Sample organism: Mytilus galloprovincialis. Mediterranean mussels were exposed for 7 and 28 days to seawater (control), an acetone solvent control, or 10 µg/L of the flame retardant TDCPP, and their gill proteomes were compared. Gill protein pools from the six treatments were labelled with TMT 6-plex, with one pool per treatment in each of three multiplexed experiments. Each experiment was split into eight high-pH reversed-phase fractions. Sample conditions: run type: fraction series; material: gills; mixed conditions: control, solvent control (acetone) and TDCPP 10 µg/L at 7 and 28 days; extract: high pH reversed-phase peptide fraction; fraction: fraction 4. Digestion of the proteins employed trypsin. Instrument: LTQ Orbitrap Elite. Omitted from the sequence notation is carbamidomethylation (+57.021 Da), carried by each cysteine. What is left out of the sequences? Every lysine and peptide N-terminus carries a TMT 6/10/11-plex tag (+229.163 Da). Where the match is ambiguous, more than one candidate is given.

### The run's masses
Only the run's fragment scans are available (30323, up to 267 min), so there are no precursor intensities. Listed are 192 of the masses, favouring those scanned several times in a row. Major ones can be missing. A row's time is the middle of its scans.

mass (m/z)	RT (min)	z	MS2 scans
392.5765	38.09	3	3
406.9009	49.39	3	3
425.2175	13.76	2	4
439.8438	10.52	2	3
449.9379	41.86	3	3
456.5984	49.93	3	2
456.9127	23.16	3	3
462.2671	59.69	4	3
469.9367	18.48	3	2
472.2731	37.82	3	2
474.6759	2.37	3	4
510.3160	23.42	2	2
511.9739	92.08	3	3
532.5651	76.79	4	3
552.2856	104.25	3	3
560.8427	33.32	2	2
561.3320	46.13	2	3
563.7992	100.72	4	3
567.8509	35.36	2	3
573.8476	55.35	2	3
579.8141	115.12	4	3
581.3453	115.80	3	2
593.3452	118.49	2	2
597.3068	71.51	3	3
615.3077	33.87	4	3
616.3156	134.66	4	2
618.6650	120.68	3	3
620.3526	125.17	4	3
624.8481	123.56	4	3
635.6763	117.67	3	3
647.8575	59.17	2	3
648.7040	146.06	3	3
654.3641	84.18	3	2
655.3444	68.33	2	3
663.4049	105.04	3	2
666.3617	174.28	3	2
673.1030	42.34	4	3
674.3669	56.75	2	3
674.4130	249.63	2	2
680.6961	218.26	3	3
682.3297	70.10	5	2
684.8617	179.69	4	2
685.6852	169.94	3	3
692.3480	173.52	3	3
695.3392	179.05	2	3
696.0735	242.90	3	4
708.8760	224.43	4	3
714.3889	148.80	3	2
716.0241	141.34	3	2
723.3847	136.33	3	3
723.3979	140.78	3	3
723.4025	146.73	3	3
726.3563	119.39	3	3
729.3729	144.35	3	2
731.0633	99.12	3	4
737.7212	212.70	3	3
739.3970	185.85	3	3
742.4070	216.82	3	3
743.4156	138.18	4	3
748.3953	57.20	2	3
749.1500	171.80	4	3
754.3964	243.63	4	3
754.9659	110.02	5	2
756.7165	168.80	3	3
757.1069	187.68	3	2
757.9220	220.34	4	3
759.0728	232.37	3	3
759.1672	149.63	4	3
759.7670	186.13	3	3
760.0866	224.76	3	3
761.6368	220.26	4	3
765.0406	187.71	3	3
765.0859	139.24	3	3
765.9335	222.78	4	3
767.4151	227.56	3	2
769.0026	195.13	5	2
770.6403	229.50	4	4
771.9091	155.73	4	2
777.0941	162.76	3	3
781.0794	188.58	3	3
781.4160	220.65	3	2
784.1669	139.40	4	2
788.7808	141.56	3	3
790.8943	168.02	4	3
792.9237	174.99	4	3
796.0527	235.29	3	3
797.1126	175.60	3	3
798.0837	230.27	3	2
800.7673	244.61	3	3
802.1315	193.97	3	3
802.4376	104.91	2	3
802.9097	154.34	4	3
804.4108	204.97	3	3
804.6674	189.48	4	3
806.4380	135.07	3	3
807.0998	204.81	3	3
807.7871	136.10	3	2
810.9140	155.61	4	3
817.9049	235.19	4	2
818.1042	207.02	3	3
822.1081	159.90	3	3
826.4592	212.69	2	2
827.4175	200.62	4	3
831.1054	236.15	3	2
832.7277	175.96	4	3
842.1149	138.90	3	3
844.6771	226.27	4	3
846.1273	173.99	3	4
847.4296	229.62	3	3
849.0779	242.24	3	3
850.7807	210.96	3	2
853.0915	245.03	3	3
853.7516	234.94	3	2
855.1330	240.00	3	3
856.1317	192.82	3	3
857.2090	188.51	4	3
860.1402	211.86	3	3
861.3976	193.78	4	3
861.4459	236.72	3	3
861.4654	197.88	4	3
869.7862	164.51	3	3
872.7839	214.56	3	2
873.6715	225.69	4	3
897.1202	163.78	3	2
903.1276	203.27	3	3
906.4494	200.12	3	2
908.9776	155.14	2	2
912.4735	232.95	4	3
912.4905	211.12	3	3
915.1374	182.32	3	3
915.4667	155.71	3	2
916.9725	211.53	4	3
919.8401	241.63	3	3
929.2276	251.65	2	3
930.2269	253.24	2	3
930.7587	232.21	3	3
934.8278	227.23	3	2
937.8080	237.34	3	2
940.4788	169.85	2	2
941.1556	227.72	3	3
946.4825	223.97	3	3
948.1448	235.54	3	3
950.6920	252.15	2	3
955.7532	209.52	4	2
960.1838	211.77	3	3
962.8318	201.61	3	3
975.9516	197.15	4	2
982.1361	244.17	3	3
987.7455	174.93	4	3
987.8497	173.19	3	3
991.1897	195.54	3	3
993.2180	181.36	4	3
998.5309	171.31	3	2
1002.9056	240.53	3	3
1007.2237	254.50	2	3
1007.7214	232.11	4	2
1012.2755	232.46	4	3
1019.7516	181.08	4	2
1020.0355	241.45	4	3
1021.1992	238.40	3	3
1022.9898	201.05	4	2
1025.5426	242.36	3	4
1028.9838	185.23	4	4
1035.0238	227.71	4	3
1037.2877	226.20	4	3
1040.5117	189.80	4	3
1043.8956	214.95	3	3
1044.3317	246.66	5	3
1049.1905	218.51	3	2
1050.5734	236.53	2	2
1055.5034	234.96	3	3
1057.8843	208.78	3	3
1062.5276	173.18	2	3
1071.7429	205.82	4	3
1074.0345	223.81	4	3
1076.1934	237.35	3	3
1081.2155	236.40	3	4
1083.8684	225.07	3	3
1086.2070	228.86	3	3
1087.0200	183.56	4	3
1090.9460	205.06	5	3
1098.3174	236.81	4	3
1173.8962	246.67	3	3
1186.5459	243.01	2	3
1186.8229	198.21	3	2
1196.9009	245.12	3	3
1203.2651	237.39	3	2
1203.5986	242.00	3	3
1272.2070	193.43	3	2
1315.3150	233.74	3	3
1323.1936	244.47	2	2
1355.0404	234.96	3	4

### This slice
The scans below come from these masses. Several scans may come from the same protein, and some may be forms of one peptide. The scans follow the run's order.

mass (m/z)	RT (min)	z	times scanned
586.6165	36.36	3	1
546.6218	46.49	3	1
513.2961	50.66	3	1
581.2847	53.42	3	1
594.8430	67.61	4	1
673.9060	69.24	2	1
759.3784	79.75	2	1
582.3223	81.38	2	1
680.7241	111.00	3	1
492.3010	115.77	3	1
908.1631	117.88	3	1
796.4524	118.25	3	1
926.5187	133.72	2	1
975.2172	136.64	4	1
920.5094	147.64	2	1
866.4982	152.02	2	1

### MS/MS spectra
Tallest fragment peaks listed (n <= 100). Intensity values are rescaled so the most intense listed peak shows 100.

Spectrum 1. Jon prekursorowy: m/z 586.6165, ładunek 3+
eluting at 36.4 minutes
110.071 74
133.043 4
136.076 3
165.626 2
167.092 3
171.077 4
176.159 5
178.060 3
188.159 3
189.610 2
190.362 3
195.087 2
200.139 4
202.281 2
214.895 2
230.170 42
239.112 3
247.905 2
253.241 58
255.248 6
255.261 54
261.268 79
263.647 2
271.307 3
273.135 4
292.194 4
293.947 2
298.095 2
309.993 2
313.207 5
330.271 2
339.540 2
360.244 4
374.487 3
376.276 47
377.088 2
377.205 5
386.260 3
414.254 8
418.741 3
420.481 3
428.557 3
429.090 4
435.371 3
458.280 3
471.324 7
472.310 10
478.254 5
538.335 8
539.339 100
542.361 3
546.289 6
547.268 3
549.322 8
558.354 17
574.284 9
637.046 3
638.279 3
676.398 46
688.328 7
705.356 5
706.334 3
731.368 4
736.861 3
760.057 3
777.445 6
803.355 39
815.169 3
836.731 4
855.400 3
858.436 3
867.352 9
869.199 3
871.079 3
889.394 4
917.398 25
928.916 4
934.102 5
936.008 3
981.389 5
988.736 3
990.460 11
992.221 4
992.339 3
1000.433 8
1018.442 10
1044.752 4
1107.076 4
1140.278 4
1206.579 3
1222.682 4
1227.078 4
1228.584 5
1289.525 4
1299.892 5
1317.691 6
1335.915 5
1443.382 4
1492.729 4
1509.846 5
Assigned peaks: 376.276 is y1+ +K, 539.339 is y2+ +Y, 676.398 is y3+ +H, 777.445 is y4+ +T, 377.205 is b1+ +M[+15.9949], 478.254 is b2+ +T, 638.279 is b3+ +C, 867.352 is b5+ +ND, 981.389 is b6+ +N, 414.254 is b2-CH4SO+, 574.284 is b3-CH4SO+, 688.328 is b4-CH4SO+, 803.355 is b5-CH4SO+, 917.398 is b6-CH4SO+, 1018.442 is b7-CH4SO+, 110.071 is imm. H, 133.043 is imm. C(cam), 136.076 is imm. Y, 230.170 is tag ion
Candidate sequences: {"M[+15.9949]TCNDNTHYK": "confident"}
From: SCO-spondin (MGAL_10B040589, A0A8B6DPQ0)

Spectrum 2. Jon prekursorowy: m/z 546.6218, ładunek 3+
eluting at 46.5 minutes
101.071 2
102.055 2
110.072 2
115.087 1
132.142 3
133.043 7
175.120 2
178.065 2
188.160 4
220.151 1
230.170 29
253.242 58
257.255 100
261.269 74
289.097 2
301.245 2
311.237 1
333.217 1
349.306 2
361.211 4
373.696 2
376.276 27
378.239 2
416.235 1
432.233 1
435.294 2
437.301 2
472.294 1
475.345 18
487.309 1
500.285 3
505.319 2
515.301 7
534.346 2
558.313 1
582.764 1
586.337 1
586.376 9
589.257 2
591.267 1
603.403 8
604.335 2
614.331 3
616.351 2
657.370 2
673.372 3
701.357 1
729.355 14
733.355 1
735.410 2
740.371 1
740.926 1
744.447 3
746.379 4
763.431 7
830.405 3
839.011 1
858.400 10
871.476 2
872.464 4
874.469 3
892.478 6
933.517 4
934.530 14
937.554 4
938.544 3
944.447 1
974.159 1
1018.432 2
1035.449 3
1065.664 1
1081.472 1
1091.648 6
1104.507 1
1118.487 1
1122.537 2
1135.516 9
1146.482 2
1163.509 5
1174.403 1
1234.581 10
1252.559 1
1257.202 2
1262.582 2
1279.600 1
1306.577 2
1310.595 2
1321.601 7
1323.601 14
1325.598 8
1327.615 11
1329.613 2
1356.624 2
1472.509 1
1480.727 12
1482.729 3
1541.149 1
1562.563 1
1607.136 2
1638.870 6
Assigned peaks: 376.276 is y1+ +K, 475.345 is y2+ +V, 603.403 is y3+ +Q, 763.431 is y4+ +C, 892.478 is y5+ +E, 361.211 is b1+ +M, 746.379 is b4+ +RND, 373.696 is b4++, 1035.449 is b6+ +EC, 1163.509 is b7+ +Q, 1262.582 is b8+ +V, 586.376 is y3-NH3+, 874.469 is y5-H2O+, 1104.507 is y7-NH3+, 500.285 is b2-NH3+, 614.331 is b3-NH3+, 729.355 is b4-NH3+, 858.400 is b5-NH3+, 1018.432 is b6-NH3+, 1146.482 is b7-NH3+, 333.217 is a1+, 1135.516 is a7+, 1234.581 is a8+, 101.071 is imm. Q, 102.055 is imm. E, 133.043 is imm. C(cam), 230.170 is tag ion
Candidate sequences: {"MRNDECQVK": "confident"}
From: SCO-spondin (MGAL_10B040589, A0A8B6DPQ0)

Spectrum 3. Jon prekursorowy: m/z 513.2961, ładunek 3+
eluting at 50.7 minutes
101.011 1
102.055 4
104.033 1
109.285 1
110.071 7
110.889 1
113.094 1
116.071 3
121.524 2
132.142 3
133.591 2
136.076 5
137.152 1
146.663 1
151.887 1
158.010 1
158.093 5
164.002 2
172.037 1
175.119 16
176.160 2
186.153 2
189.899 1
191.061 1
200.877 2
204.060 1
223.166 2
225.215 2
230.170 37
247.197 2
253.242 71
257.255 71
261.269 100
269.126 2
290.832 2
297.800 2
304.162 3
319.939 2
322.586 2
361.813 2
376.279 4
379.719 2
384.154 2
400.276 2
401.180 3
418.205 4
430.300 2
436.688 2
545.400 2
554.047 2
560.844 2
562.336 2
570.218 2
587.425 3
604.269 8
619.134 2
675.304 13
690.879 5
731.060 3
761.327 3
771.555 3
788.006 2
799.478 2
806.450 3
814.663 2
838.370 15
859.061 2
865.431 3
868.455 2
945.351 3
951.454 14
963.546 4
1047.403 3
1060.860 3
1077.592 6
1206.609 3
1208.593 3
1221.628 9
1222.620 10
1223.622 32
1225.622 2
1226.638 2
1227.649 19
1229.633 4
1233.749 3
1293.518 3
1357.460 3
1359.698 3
Assigned peaks: 175.119 is y1+ +R, 304.162 is y2+ +E, 418.205 is y3+ +N, 604.269 is y5+ +GE, 675.304 is y6+ +A, 838.370 is y7+ +Y, 951.454 is y8+ +I, 587.425 is b1+ +K, 560.844 is b6++, 158.093 is y1-NH3+, 401.180 is y3-NH3+, 102.055 is imm. E, 136.076 is imm. Y, 230.170 is tag ion
Candidate sequences: {"KIYAGENER": "probable"}
From: SCO-spondin (MGAL_10B040589, A0A8B6DPQ0)

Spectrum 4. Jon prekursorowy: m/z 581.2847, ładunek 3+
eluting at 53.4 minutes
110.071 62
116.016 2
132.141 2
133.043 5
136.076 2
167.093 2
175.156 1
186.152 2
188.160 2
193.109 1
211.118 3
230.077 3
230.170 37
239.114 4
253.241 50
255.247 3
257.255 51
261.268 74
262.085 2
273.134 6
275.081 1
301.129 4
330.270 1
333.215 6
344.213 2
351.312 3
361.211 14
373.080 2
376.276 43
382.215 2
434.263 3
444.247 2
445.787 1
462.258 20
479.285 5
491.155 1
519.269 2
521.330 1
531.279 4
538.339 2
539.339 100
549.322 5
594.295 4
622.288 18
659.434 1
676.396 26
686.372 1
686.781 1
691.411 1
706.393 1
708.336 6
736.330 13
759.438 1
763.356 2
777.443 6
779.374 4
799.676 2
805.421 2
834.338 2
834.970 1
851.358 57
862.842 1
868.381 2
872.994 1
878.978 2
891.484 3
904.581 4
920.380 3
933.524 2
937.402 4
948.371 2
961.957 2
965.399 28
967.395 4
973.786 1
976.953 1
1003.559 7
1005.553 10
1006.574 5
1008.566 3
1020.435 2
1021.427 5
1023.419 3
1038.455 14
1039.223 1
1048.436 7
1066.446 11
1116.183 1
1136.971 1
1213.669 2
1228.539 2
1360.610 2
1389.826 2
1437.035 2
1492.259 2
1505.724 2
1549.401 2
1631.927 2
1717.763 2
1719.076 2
Compared with scan 1, this peptide measures about 16.00 Da lighter. Recurring here: that scan's y1+, y2+, y3+ and y4+. Moved by the same mass: scan 1's b1+ to 361.211, b2+ to 462.258, b3+ to 622.288, b5+ to 851.358, b6+ to 965.399.
Assigned peaks: 376.276 is y1+ +K, 539.339 is y2+ +Y, 676.396 is y3+ +H, 777.443 is y4+ +T, 891.484 is y5+ +N, 361.211 is b1+ +M, 462.258 is b2+ +T, 622.288 is b3+ +C, 736.330 is b4+ +N, 851.358 is b5+ +D, 965.399 is b6+ +N, 1066.446 is b7+ +T, 521.330 is y2-H2O+, 759.438 is y4-H2O+, 444.247 is b2-H2O+, 834.338 is b5-NH3+, 948.371 is b6-NH3+, 1048.436 is b7-H2O+, 333.215 is a1+, 434.263 is a2+, 594.295 is a3+, 708.336 is a4+, 937.402 is a6+, 1038.455 is a7+, 211.118 is TH-CO internal, 230.077 is ND internal, 239.114 is TH internal, 262.085 is TC internal, 273.134 is HY-CO internal, 275.081 is CN internal, 301.129 is HY internal, 491.155 is TCND internal, 110.071 is imm. H, 133.043 is imm. C(cam), 136.076 is imm. Y, 230.170 is tag ion
Candidate sequences: {"MTCNDNTHYK": "confident"}
From: SCO-spondin (MGAL_10B040589, A0A8B6DPQ0)

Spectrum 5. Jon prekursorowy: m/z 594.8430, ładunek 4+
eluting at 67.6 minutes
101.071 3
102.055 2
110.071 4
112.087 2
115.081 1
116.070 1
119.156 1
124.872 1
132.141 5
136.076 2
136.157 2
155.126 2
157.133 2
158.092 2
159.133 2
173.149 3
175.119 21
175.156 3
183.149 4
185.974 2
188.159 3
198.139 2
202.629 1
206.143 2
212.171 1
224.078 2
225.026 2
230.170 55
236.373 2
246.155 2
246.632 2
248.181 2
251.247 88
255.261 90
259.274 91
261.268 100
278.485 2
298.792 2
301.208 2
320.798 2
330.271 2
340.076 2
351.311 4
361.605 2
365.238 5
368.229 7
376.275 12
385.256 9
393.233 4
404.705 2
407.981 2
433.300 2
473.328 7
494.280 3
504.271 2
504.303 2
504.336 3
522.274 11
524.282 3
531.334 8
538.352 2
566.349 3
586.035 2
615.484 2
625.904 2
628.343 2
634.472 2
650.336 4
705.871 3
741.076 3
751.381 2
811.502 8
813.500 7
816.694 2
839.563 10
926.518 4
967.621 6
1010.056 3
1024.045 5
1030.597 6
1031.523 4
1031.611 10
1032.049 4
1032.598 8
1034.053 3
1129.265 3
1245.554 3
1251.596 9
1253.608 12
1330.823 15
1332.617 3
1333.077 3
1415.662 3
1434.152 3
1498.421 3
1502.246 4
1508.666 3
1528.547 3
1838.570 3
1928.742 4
Assigned peaks: 175.119 is y1+ +R, 385.256 is y3+ +PL, 248.181 is y4+++ +K, 839.563 is y5+ +P, 967.621 is y6+ +Q, 813.500 is y10++, 393.233 is b1+ +Y, 522.274 is b2+ +E, 650.336 is b3+ +Q, 751.381 is b4+ +T, 158.092 is y1-NH3+, 368.229 is y3-NH3+, 504.271 is b2-H2O+, 365.238 is a1+, 494.280 is a2+, 101.071 is imm. Q, 102.055 is imm. E, 112.087 is imm. R-NH3, 136.076 is imm. Y, 230.170 is tag ion
Candidate sequences: {"YEQTKGEDQPKPLR": "probable"}
From: Cilia- and flagella-associated protein 91 (MGAL_10B051576, A0A8B6EW69)

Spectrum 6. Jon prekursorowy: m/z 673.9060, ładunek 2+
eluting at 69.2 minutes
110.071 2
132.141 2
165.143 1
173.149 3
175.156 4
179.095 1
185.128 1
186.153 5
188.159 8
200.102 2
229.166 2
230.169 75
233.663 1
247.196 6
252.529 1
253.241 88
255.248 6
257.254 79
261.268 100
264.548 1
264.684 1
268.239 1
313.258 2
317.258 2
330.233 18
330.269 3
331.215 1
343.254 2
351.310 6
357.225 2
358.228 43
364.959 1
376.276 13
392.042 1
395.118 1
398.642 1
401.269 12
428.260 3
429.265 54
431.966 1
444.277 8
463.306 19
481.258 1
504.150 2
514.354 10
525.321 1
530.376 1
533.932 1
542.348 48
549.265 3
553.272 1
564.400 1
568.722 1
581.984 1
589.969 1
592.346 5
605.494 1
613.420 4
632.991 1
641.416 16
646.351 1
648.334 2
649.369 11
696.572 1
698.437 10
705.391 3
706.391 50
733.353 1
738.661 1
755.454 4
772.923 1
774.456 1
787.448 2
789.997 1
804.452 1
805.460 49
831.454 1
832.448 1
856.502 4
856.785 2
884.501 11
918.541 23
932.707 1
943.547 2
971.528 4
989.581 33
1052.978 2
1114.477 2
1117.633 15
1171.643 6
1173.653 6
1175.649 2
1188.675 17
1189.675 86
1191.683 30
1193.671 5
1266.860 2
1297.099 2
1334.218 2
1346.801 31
Assigned peaks: 376.276 is y1+ +K, 463.306 is y2+ +S, 592.346 is y3+ +E, 649.369 is y4+ +G, 706.391 is y5+ +G, 805.460 is y6+ +V, 918.541 is y7+ +I, 989.581 is y8+ +A, 358.228 is b1+ +Q, 429.265 is b2+ +A, 542.348 is b3+ +I, 641.416 is b4+ +V, 698.437 is b5+ +G, 755.454 is b6+ +G, 884.501 is b7+ +E, 971.528 is b8+ +S, 787.448 is y6-H2O+, 525.321 is b3-NH3+, 330.233 is a1+, 401.269 is a2+, 514.354 is a3+, 613.420 is a4+, 856.502 is a7+, 1346.801 is prec+, 230.169 is tag ion
Candidate sequences: {"QAIVGGESK": "confident"}
From: SCO-spondin (MGAL_10B040589, A0A8B6DPQ0)

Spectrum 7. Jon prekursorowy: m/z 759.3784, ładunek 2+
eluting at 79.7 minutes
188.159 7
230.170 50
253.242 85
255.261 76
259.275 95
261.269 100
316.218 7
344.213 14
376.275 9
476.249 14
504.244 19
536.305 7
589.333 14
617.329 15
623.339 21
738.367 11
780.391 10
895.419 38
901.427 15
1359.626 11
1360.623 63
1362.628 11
Assigned peaks: 376.275 is y1+ +K, 536.305 is y2+ +C, 623.339 is y3+ +S, 738.367 is y4+ +D, 901.427 is y5+ +Y, 344.213 is b1+ +N, 504.244 is b2+ +C, 617.329 is b3+ +L, 780.391 is b4+ +Y, 895.419 is b5+ +D, 316.218 is a1+, 476.249 is a2+, 589.333 is a3+, 230.170 is tag ion
Candidate sequences: {"NCLYDSCK": "confident"}
From: SCO-spondin (MGAL_10B040589, A0A8B6DPQ0)

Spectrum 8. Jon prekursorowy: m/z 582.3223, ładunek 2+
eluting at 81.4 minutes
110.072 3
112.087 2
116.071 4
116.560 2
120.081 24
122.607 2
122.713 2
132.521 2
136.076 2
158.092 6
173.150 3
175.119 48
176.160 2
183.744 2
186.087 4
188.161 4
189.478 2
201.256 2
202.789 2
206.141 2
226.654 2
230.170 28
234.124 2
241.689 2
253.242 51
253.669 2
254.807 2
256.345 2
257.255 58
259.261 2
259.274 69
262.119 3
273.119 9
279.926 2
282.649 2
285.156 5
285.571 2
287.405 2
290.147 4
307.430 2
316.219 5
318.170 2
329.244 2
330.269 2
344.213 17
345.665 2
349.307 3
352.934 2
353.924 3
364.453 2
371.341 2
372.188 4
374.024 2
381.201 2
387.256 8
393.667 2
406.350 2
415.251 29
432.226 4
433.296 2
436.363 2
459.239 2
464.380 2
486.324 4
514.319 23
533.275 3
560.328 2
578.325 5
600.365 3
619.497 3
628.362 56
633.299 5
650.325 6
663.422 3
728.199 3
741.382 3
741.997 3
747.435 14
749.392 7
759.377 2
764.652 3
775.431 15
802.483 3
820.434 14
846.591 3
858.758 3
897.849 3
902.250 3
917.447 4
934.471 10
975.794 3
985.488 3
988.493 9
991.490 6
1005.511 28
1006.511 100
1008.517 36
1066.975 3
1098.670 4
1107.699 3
Assigned peaks: 175.119 is y1+ +R, 290.147 is y2+ +D, 650.325 is y5+ +NFV, 749.392 is y6+ +V, 820.434 is y7+ +A, 344.213 is b1+ +N, 415.251 is b2+ +A, 514.319 is b3+ +V, 628.362 is b4+ +N, 775.431 is b5+ +F, 158.092 is y1-NH3+, 273.119 is y2-NH3+, 372.188 is y3-NH3+, 633.299 is y5-NH3+, 316.219 is a1+, 387.256 is a2+, 486.324 is a3+, 600.365 is a4+, 747.435 is a5+, 285.156 is AVN internal, 432.226 is AVNF internal, 112.087 is imm. R-NH3, 120.081 is imm. F, 230.170 is tag ion
Candidate sequences: {"NAVNFVDR": "confident"}
From: SCO-spondin (MGAL_10B040589, A0A8B6DPQ0)

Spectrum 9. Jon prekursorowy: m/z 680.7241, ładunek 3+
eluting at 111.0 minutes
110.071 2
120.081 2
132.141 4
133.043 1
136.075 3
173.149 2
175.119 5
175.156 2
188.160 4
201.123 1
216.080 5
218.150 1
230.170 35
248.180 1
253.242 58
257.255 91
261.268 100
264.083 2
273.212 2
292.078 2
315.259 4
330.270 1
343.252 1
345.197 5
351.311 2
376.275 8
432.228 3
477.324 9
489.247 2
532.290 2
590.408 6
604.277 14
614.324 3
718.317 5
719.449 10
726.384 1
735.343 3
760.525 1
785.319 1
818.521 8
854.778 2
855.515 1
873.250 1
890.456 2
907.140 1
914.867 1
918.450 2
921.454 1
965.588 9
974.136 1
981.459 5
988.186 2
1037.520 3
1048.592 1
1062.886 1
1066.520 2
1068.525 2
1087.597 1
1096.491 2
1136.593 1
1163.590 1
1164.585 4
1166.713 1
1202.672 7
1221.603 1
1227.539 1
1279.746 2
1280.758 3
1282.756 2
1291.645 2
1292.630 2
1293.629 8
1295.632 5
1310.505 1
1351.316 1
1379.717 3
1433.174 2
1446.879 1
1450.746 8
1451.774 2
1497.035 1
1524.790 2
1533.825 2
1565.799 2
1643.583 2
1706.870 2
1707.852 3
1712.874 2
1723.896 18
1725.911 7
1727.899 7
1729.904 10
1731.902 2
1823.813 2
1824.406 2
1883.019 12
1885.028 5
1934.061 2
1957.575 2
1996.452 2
Assigned peaks: 376.275 is y1+ +K, 477.324 is y2+ +T, 590.408 is y3+ +I, 719.449 is y4+ +E, 818.521 is y5+ +V, 965.588 is y6+ +F, 345.197 is b1+ +D, 432.228 is b2+ +S, 489.247 is b3+ +G, 604.277 is b4+ +D, 718.317 is b5+ +N, 1450.746 is b9+, 120.081 is imm. F, 230.170 is tag ion
Candidate sequences: {"DSGDNKFVEITK": "probable"}
From: SCO-spondin (MGAL_10B040589, A0A8B6DPQ0)

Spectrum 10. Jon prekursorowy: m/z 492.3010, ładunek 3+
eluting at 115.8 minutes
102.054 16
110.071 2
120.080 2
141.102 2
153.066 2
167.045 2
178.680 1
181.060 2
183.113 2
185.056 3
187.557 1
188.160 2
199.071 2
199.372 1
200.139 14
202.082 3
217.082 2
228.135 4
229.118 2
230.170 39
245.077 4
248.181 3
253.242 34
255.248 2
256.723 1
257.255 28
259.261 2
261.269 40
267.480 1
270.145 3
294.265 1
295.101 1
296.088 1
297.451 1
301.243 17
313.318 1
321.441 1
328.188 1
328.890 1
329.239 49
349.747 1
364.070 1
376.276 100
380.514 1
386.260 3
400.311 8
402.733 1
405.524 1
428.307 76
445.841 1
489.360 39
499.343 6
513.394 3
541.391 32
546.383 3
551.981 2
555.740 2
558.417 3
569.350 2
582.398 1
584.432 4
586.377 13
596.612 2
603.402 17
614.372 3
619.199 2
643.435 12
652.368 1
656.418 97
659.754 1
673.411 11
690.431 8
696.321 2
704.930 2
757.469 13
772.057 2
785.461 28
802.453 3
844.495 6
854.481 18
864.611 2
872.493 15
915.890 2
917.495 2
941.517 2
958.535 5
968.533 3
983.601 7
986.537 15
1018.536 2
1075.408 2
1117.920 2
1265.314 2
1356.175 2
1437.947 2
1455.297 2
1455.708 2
Assigned peaks: 376.276 is y1+ +K, 489.360 is y2+ +I, 603.402 is y3+ +N, 690.431 is y4+ +S, 329.239 is b1+ +V, 428.307 is b2+ +V, 541.391 is b3+ +I, 656.418 is b4+ +D, 785.461 is b5+ +E, 872.493 is b6+ +S, 986.537 is b7+ +N, 586.377 is y3-NH3+, 673.411 is y4-NH3+, 802.453 is y5-NH3+, 854.481 is b6-H2O+, 968.533 is b7-H2O+, 301.243 is a1+, 400.311 is a2+, 513.394 is a3+, 757.469 is a5+, 844.495 is a6+, 958.535 is a7+, 199.071 is ES-H2O internal, 200.139 is NI-CO internal, 202.082 is SN internal, 217.082 is ES internal, 228.135 is NI internal, 229.118 is ID internal, 245.077 is DE internal, 328.188 is VID internal, 102.054 is imm. E, 230.170 is tag ion
Candidate sequences: {"VVIDESNIK": "confident"}
From: SCO-spondin (MGAL_10B040589, A0A8B6DPQ0)

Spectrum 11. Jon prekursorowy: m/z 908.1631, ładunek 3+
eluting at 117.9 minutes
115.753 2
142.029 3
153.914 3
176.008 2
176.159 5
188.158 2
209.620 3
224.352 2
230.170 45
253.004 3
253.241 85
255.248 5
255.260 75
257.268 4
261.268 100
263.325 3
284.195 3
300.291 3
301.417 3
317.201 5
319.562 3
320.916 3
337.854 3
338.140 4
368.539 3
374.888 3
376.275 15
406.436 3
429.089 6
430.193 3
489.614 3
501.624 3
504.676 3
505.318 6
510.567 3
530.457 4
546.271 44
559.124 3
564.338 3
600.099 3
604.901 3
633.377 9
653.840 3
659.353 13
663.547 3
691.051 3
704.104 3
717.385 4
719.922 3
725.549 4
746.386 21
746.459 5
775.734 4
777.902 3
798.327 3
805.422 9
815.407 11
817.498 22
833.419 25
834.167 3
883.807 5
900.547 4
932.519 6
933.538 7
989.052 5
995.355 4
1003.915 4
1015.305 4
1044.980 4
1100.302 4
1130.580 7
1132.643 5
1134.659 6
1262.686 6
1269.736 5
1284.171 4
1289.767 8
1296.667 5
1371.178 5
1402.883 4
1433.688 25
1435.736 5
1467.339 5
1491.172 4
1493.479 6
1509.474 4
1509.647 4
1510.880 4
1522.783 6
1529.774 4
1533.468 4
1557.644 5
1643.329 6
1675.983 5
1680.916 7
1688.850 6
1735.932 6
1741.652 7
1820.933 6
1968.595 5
Assigned peaks: 376.275 is y1+ +K, 505.318 is y2+ +E, 633.377 is y3+ +Q, 746.459 is y4+ +L, 817.498 is y5+ +A, 932.519 is y6+ +D, 1289.767 is y7+ +K, 989.052 is y14++, 317.201 is b1+ +S, 546.271 is b3+ +ND, 659.353 is b4+ +L, 746.386 is b5+ +S, 833.419 is b6+ +S, 1130.580 is b9+ +PLS, 1433.688 is b12+ +TSD, 815.407 is b6-H2O+, 805.422 is a6+, 430.193 is NDLS internal, 230.170 is tag ion
Candidate sequences: {"SNDLSSPLSTSDKDALQEK": "confident"}
From: SCO-spondin (MGAL_10B040589, A0A8B6DPQ0)

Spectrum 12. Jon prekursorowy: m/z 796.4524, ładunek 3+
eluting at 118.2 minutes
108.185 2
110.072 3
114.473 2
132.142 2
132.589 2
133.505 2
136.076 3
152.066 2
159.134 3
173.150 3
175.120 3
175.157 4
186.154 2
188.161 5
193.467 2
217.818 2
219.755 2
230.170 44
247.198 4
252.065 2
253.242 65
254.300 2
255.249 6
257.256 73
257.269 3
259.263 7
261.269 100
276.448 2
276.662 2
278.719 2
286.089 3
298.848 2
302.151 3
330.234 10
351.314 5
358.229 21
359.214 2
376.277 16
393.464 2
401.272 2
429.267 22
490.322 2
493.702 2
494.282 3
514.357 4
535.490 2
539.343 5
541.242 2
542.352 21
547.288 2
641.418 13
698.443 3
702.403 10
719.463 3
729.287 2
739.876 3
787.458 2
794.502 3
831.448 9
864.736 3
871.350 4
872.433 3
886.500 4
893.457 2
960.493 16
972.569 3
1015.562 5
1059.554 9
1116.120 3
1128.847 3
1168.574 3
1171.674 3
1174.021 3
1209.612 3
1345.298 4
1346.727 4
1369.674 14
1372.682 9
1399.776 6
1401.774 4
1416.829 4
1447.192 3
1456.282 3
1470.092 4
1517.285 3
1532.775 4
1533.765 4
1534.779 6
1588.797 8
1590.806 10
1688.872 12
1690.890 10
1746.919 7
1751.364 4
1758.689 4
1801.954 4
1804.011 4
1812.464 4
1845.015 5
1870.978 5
Against scan 6, the neutral mass is about 1040.54 Da heavier. Shared peaks include scan 6's b1+, b2+, b3+, b4+, b5+ and y1+. Moved by the same mass: scan 6's y5+ to 1746.919 (y11+ here).
Assigned peaks: 376.277 is y1+ +K, 539.343 is y2+ +Y, 702.403 is y3+ +Y, 831.448 is y4+ +E, 960.493 is y5+ +E, 1059.554 is y6+ +V, 1416.829 is y7+ +K, 1746.919 is y11+, 1015.562 is y14++ +AIV, 358.229 is b1+ +Q, 429.267 is b2+ +A, 542.352 is b3+ +I, 641.418 is b4+ +V, 698.443 is b5+ +G, 1399.776 is y7-NH3+, 330.234 is a1+, 401.272 is a2+, 514.357 is a3+, 136.076 is imm. Y, 230.170 is tag ion
Candidate sequences: {"QAIVGGESKVEEYYK": "confident"}
From: SCO-spondin (MGAL_10B040589, A0A8B6DPQ0)

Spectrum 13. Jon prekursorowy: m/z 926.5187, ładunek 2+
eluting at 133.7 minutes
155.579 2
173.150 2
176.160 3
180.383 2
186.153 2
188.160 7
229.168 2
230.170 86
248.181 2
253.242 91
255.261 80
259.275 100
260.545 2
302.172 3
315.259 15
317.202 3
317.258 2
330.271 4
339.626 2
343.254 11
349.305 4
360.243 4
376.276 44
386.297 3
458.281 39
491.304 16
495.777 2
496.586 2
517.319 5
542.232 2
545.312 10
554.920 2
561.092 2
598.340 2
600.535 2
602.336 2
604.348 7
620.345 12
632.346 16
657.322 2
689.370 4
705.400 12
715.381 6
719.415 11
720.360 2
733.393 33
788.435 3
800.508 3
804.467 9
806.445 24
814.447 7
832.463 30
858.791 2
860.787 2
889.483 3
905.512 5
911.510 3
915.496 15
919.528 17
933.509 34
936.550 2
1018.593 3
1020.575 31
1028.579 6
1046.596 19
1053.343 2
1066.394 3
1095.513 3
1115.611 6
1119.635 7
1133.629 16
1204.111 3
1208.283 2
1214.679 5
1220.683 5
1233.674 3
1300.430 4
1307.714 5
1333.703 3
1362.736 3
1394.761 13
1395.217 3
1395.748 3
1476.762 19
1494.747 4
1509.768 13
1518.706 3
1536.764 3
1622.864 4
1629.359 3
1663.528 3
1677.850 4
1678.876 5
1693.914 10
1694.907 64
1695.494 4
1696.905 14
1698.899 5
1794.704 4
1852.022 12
Assigned peaks: 376.276 is y1+ +K, 491.304 is y2+ +D, 620.345 is y3+ +E, 719.415 is y4+ +V, 806.445 is y5+ +S, 919.528 is y6+ +L, 1020.575 is y7+ +T, 1119.635 is y8+ +V, 1220.683 is y9+ +T, 1307.714 is y10+ +S, 1394.761 is y11+ +S, 1509.768 is y12+ +D, 343.254 is b1+ +I, 458.281 is b2+ +D, 545.312 is b3+ +S, 632.346 is b4+ +S, 733.393 is b5+ +T, 832.463 is b6+ +V, 933.509 is b7+ +T, 1046.596 is b8+ +L, 1133.629 is b9+ +S, 1476.762 is b12+ +VED, 602.336 is y3-H2O+, 788.435 is y5-H2O+, 689.370 is y11-NH3++, 715.381 is b5-H2O+, 814.447 is b6-H2O+, 915.496 is b7-H2O+, 1028.579 is b8-H2O+, 1115.611 is b9-H2O+, 1214.679 is b10-H2O+, 315.259 is a1+, 517.319 is a3+, 604.348 is a4+, 705.400 is a5+, 804.467 is a6+, 905.512 is a7+, 1018.593 is a8+, 1852.022 is prec+, 302.172 is TVT internal, 230.170 is tag ion
Candidate sequences: {"IDSSTVTLSVEDK": "confident"}
From: SCO-spondin (MGAL_10B040589, A0A8B6DPQ0)

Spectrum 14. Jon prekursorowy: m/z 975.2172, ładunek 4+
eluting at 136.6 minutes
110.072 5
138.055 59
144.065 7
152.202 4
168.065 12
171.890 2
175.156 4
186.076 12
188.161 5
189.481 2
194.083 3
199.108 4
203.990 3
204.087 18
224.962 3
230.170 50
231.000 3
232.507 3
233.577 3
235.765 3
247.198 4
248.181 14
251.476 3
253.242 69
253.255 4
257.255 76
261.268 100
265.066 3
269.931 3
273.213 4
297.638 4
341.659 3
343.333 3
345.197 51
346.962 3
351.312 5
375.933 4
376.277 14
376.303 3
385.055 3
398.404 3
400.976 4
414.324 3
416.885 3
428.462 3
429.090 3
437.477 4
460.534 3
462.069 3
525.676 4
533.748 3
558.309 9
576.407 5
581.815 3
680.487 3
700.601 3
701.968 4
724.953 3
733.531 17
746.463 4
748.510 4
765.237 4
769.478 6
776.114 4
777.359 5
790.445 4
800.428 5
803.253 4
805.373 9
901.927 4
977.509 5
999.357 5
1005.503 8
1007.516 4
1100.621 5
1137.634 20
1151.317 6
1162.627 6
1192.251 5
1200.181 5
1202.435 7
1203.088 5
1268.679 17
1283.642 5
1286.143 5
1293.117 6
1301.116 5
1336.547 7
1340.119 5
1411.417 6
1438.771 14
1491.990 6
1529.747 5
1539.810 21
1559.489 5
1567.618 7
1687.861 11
Assigned peaks: 376.277 is y1+ +K, 733.531 is y2+ +K, 1137.634 is y5+ +CED, 1268.679 is y6+ +M, 1438.771 is y8+ +GI, 1539.810 is y9+ +T, 345.197 is b1+ +N[+0.9840], 558.309 is b4+ +GGV, 805.373 is b6+ +CS, 1162.627 is b7+ +K, 581.815 is b7++, 230.170 is tag ion
Candidate sequences: {"N[+0.9840]GGVCSKPEMCDCGAEFTGIMCEDKK": "probable"}
From: SCO-spondin (MGAL_10B040589, A0A8B6DPQ0)

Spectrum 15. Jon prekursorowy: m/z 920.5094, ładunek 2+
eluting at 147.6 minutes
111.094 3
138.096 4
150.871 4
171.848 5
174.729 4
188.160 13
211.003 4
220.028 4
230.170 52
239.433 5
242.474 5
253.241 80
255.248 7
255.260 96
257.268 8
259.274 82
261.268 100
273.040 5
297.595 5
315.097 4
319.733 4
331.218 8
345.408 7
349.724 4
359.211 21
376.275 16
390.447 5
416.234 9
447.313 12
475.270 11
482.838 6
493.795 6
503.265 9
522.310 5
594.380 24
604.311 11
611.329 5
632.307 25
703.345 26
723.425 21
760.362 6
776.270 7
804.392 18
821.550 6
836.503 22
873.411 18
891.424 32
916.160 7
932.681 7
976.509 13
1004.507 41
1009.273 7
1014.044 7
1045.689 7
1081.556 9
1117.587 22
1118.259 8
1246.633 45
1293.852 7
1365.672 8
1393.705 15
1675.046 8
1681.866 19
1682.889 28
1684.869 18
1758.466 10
Assigned peaks: 376.275 is y1+ +K, 447.313 is y2+ +A, 594.380 is y3+ +F, 723.425 is y4+ +E, 836.503 is y5+ +I, 359.211 is b1+ +E, 416.234 is b2+ +G, 503.265 is b3+ +S, 632.307 is b4+ +E, 703.345 is b5+ +A, 804.392 is b6+ +T, 891.424 is b7+ +S, 1004.507 is b8+ +I, 1117.587 is b9+ +I, 1246.633 is b10+ +E, 1393.705 is b11+ +F, 873.411 is b7-H2O+, 331.218 is a1+, 475.270 is a3+, 604.311 is a4+, 976.509 is a8+, 230.170 is tag ion
Candidate sequences: {"EGSEATSIIEFAK": "confident"}
From: SCO-spondin (MGAL_10B040589, A0A8B6DPQ0)

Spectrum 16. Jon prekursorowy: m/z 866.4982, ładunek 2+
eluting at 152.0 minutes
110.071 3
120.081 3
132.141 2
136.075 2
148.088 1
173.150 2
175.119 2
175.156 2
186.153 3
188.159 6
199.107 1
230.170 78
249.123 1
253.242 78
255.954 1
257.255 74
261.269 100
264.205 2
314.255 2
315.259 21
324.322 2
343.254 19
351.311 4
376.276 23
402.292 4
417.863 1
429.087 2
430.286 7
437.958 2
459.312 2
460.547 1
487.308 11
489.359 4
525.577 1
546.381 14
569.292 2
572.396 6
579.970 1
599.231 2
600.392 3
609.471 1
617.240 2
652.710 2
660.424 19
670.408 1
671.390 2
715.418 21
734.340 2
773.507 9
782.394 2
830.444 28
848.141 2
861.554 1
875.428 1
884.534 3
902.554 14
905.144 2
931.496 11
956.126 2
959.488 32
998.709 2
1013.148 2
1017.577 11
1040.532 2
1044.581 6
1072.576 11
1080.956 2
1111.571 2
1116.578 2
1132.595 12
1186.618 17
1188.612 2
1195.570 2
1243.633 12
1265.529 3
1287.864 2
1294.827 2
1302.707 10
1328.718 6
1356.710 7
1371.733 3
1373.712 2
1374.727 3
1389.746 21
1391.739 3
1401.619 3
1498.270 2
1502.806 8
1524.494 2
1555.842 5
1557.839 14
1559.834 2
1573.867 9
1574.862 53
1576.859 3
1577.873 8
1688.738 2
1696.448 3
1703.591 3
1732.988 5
Assigned peaks: 376.276 is y1+ +K, 489.359 is y2+ +L, 546.381 is y3+ +G, 660.424 is y4+ +N, 773.507 is y5+ +I, 902.554 is y6+ +E, 1017.577 is y7+ +D, 1132.595 is y8+ +D, 1302.707 is y10+ +GL, 1389.746 is y11+ +S, 343.254 is b1+ +I, 430.286 is b2+ +S, 487.308 is b3+ +G, 600.392 is b4+ +L, 715.418 is b5+ +D, 830.444 is b6+ +D, 959.488 is b7+ +E, 1072.576 is b8+ +I, 1186.618 is b9+ +N, 1243.633 is b10+ +G, 1356.710 is b11+ +L, 884.534 is y6-H2O+, 1371.733 is y11-H2O+, 315.259 is a1+, 402.292 is a2+, 459.312 is a3+, 572.396 is a4+, 931.496 is a7+, 1044.581 is a8+, 1328.718 is a11+, 230.170 is tag ion
Candidate sequences: {"ISGLDDEINGLK": "confident"}
From: SCO-spondin (MGAL_10B040589, A0A8B6DPQ0)

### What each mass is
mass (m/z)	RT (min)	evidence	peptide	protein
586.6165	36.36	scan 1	M[+15.9949]TCNDNTHYK	SCO-spondin (A0A8B6DPQ0)
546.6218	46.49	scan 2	MRNDECQVK	SCO-spondin (A0A8B6DPQ0)
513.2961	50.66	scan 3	KIYAGENER	SCO-spondin (A0A8B6DPQ0)
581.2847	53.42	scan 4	MTCNDNTHYK	SCO-spondin (A0A8B6DPQ0)
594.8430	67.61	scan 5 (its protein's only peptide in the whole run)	YEQTKGEDQPKPLR	Cilia- and flagella-associated protein 91 (A0A8B6EW69) (rests on one peptide)
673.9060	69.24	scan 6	QAIVGGESK	SCO-spondin (A0A8B6DPQ0)
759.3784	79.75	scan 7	NCLYDSCK	SCO-spondin (A0A8B6DPQ0)
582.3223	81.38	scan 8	NAVNFVDR	SCO-spondin (A0A8B6DPQ0)
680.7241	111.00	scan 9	DSGDNKFVEITK	SCO-spondin (A0A8B6DPQ0)
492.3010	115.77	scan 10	VVIDESNIK	SCO-spondin (A0A8B6DPQ0)
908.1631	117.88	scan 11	SNDLSSPLSTSDKDALQEK	SCO-spondin (A0A8B6DPQ0)
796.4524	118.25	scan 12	QAIVGGESKVEEYYK	SCO-spondin (A0A8B6DPQ0)
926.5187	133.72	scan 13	IDSSTVTLSVEDK	SCO-spondin (A0A8B6DPQ0)
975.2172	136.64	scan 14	N[+0.9840]GGVCSKPEMCDCGAEFTGIMCEDKK	SCO-spondin (A0A8B6DPQ0)
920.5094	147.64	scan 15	EGSEATSIIEFAK	SCO-spondin (A0A8B6DPQ0)
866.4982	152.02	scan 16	ISGLDDEINGLK	SCO-spondin (A0A8B6DPQ0)

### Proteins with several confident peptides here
- Scans 1, 2, 3, 4, 6, 7, 8, 9, 10, 11, 12, 13, 14, 15 and 16: 14 peptides of SCO-spondin (MGAL_10B040589, A0A8B6DPQ0). These scans cover residues 130-163, 770-786, 1019-1028, 1240-1252, 1301-1323, 1681-1692, 1970-1982, 1987-1998 and 2115-2142 of its 4032 residues.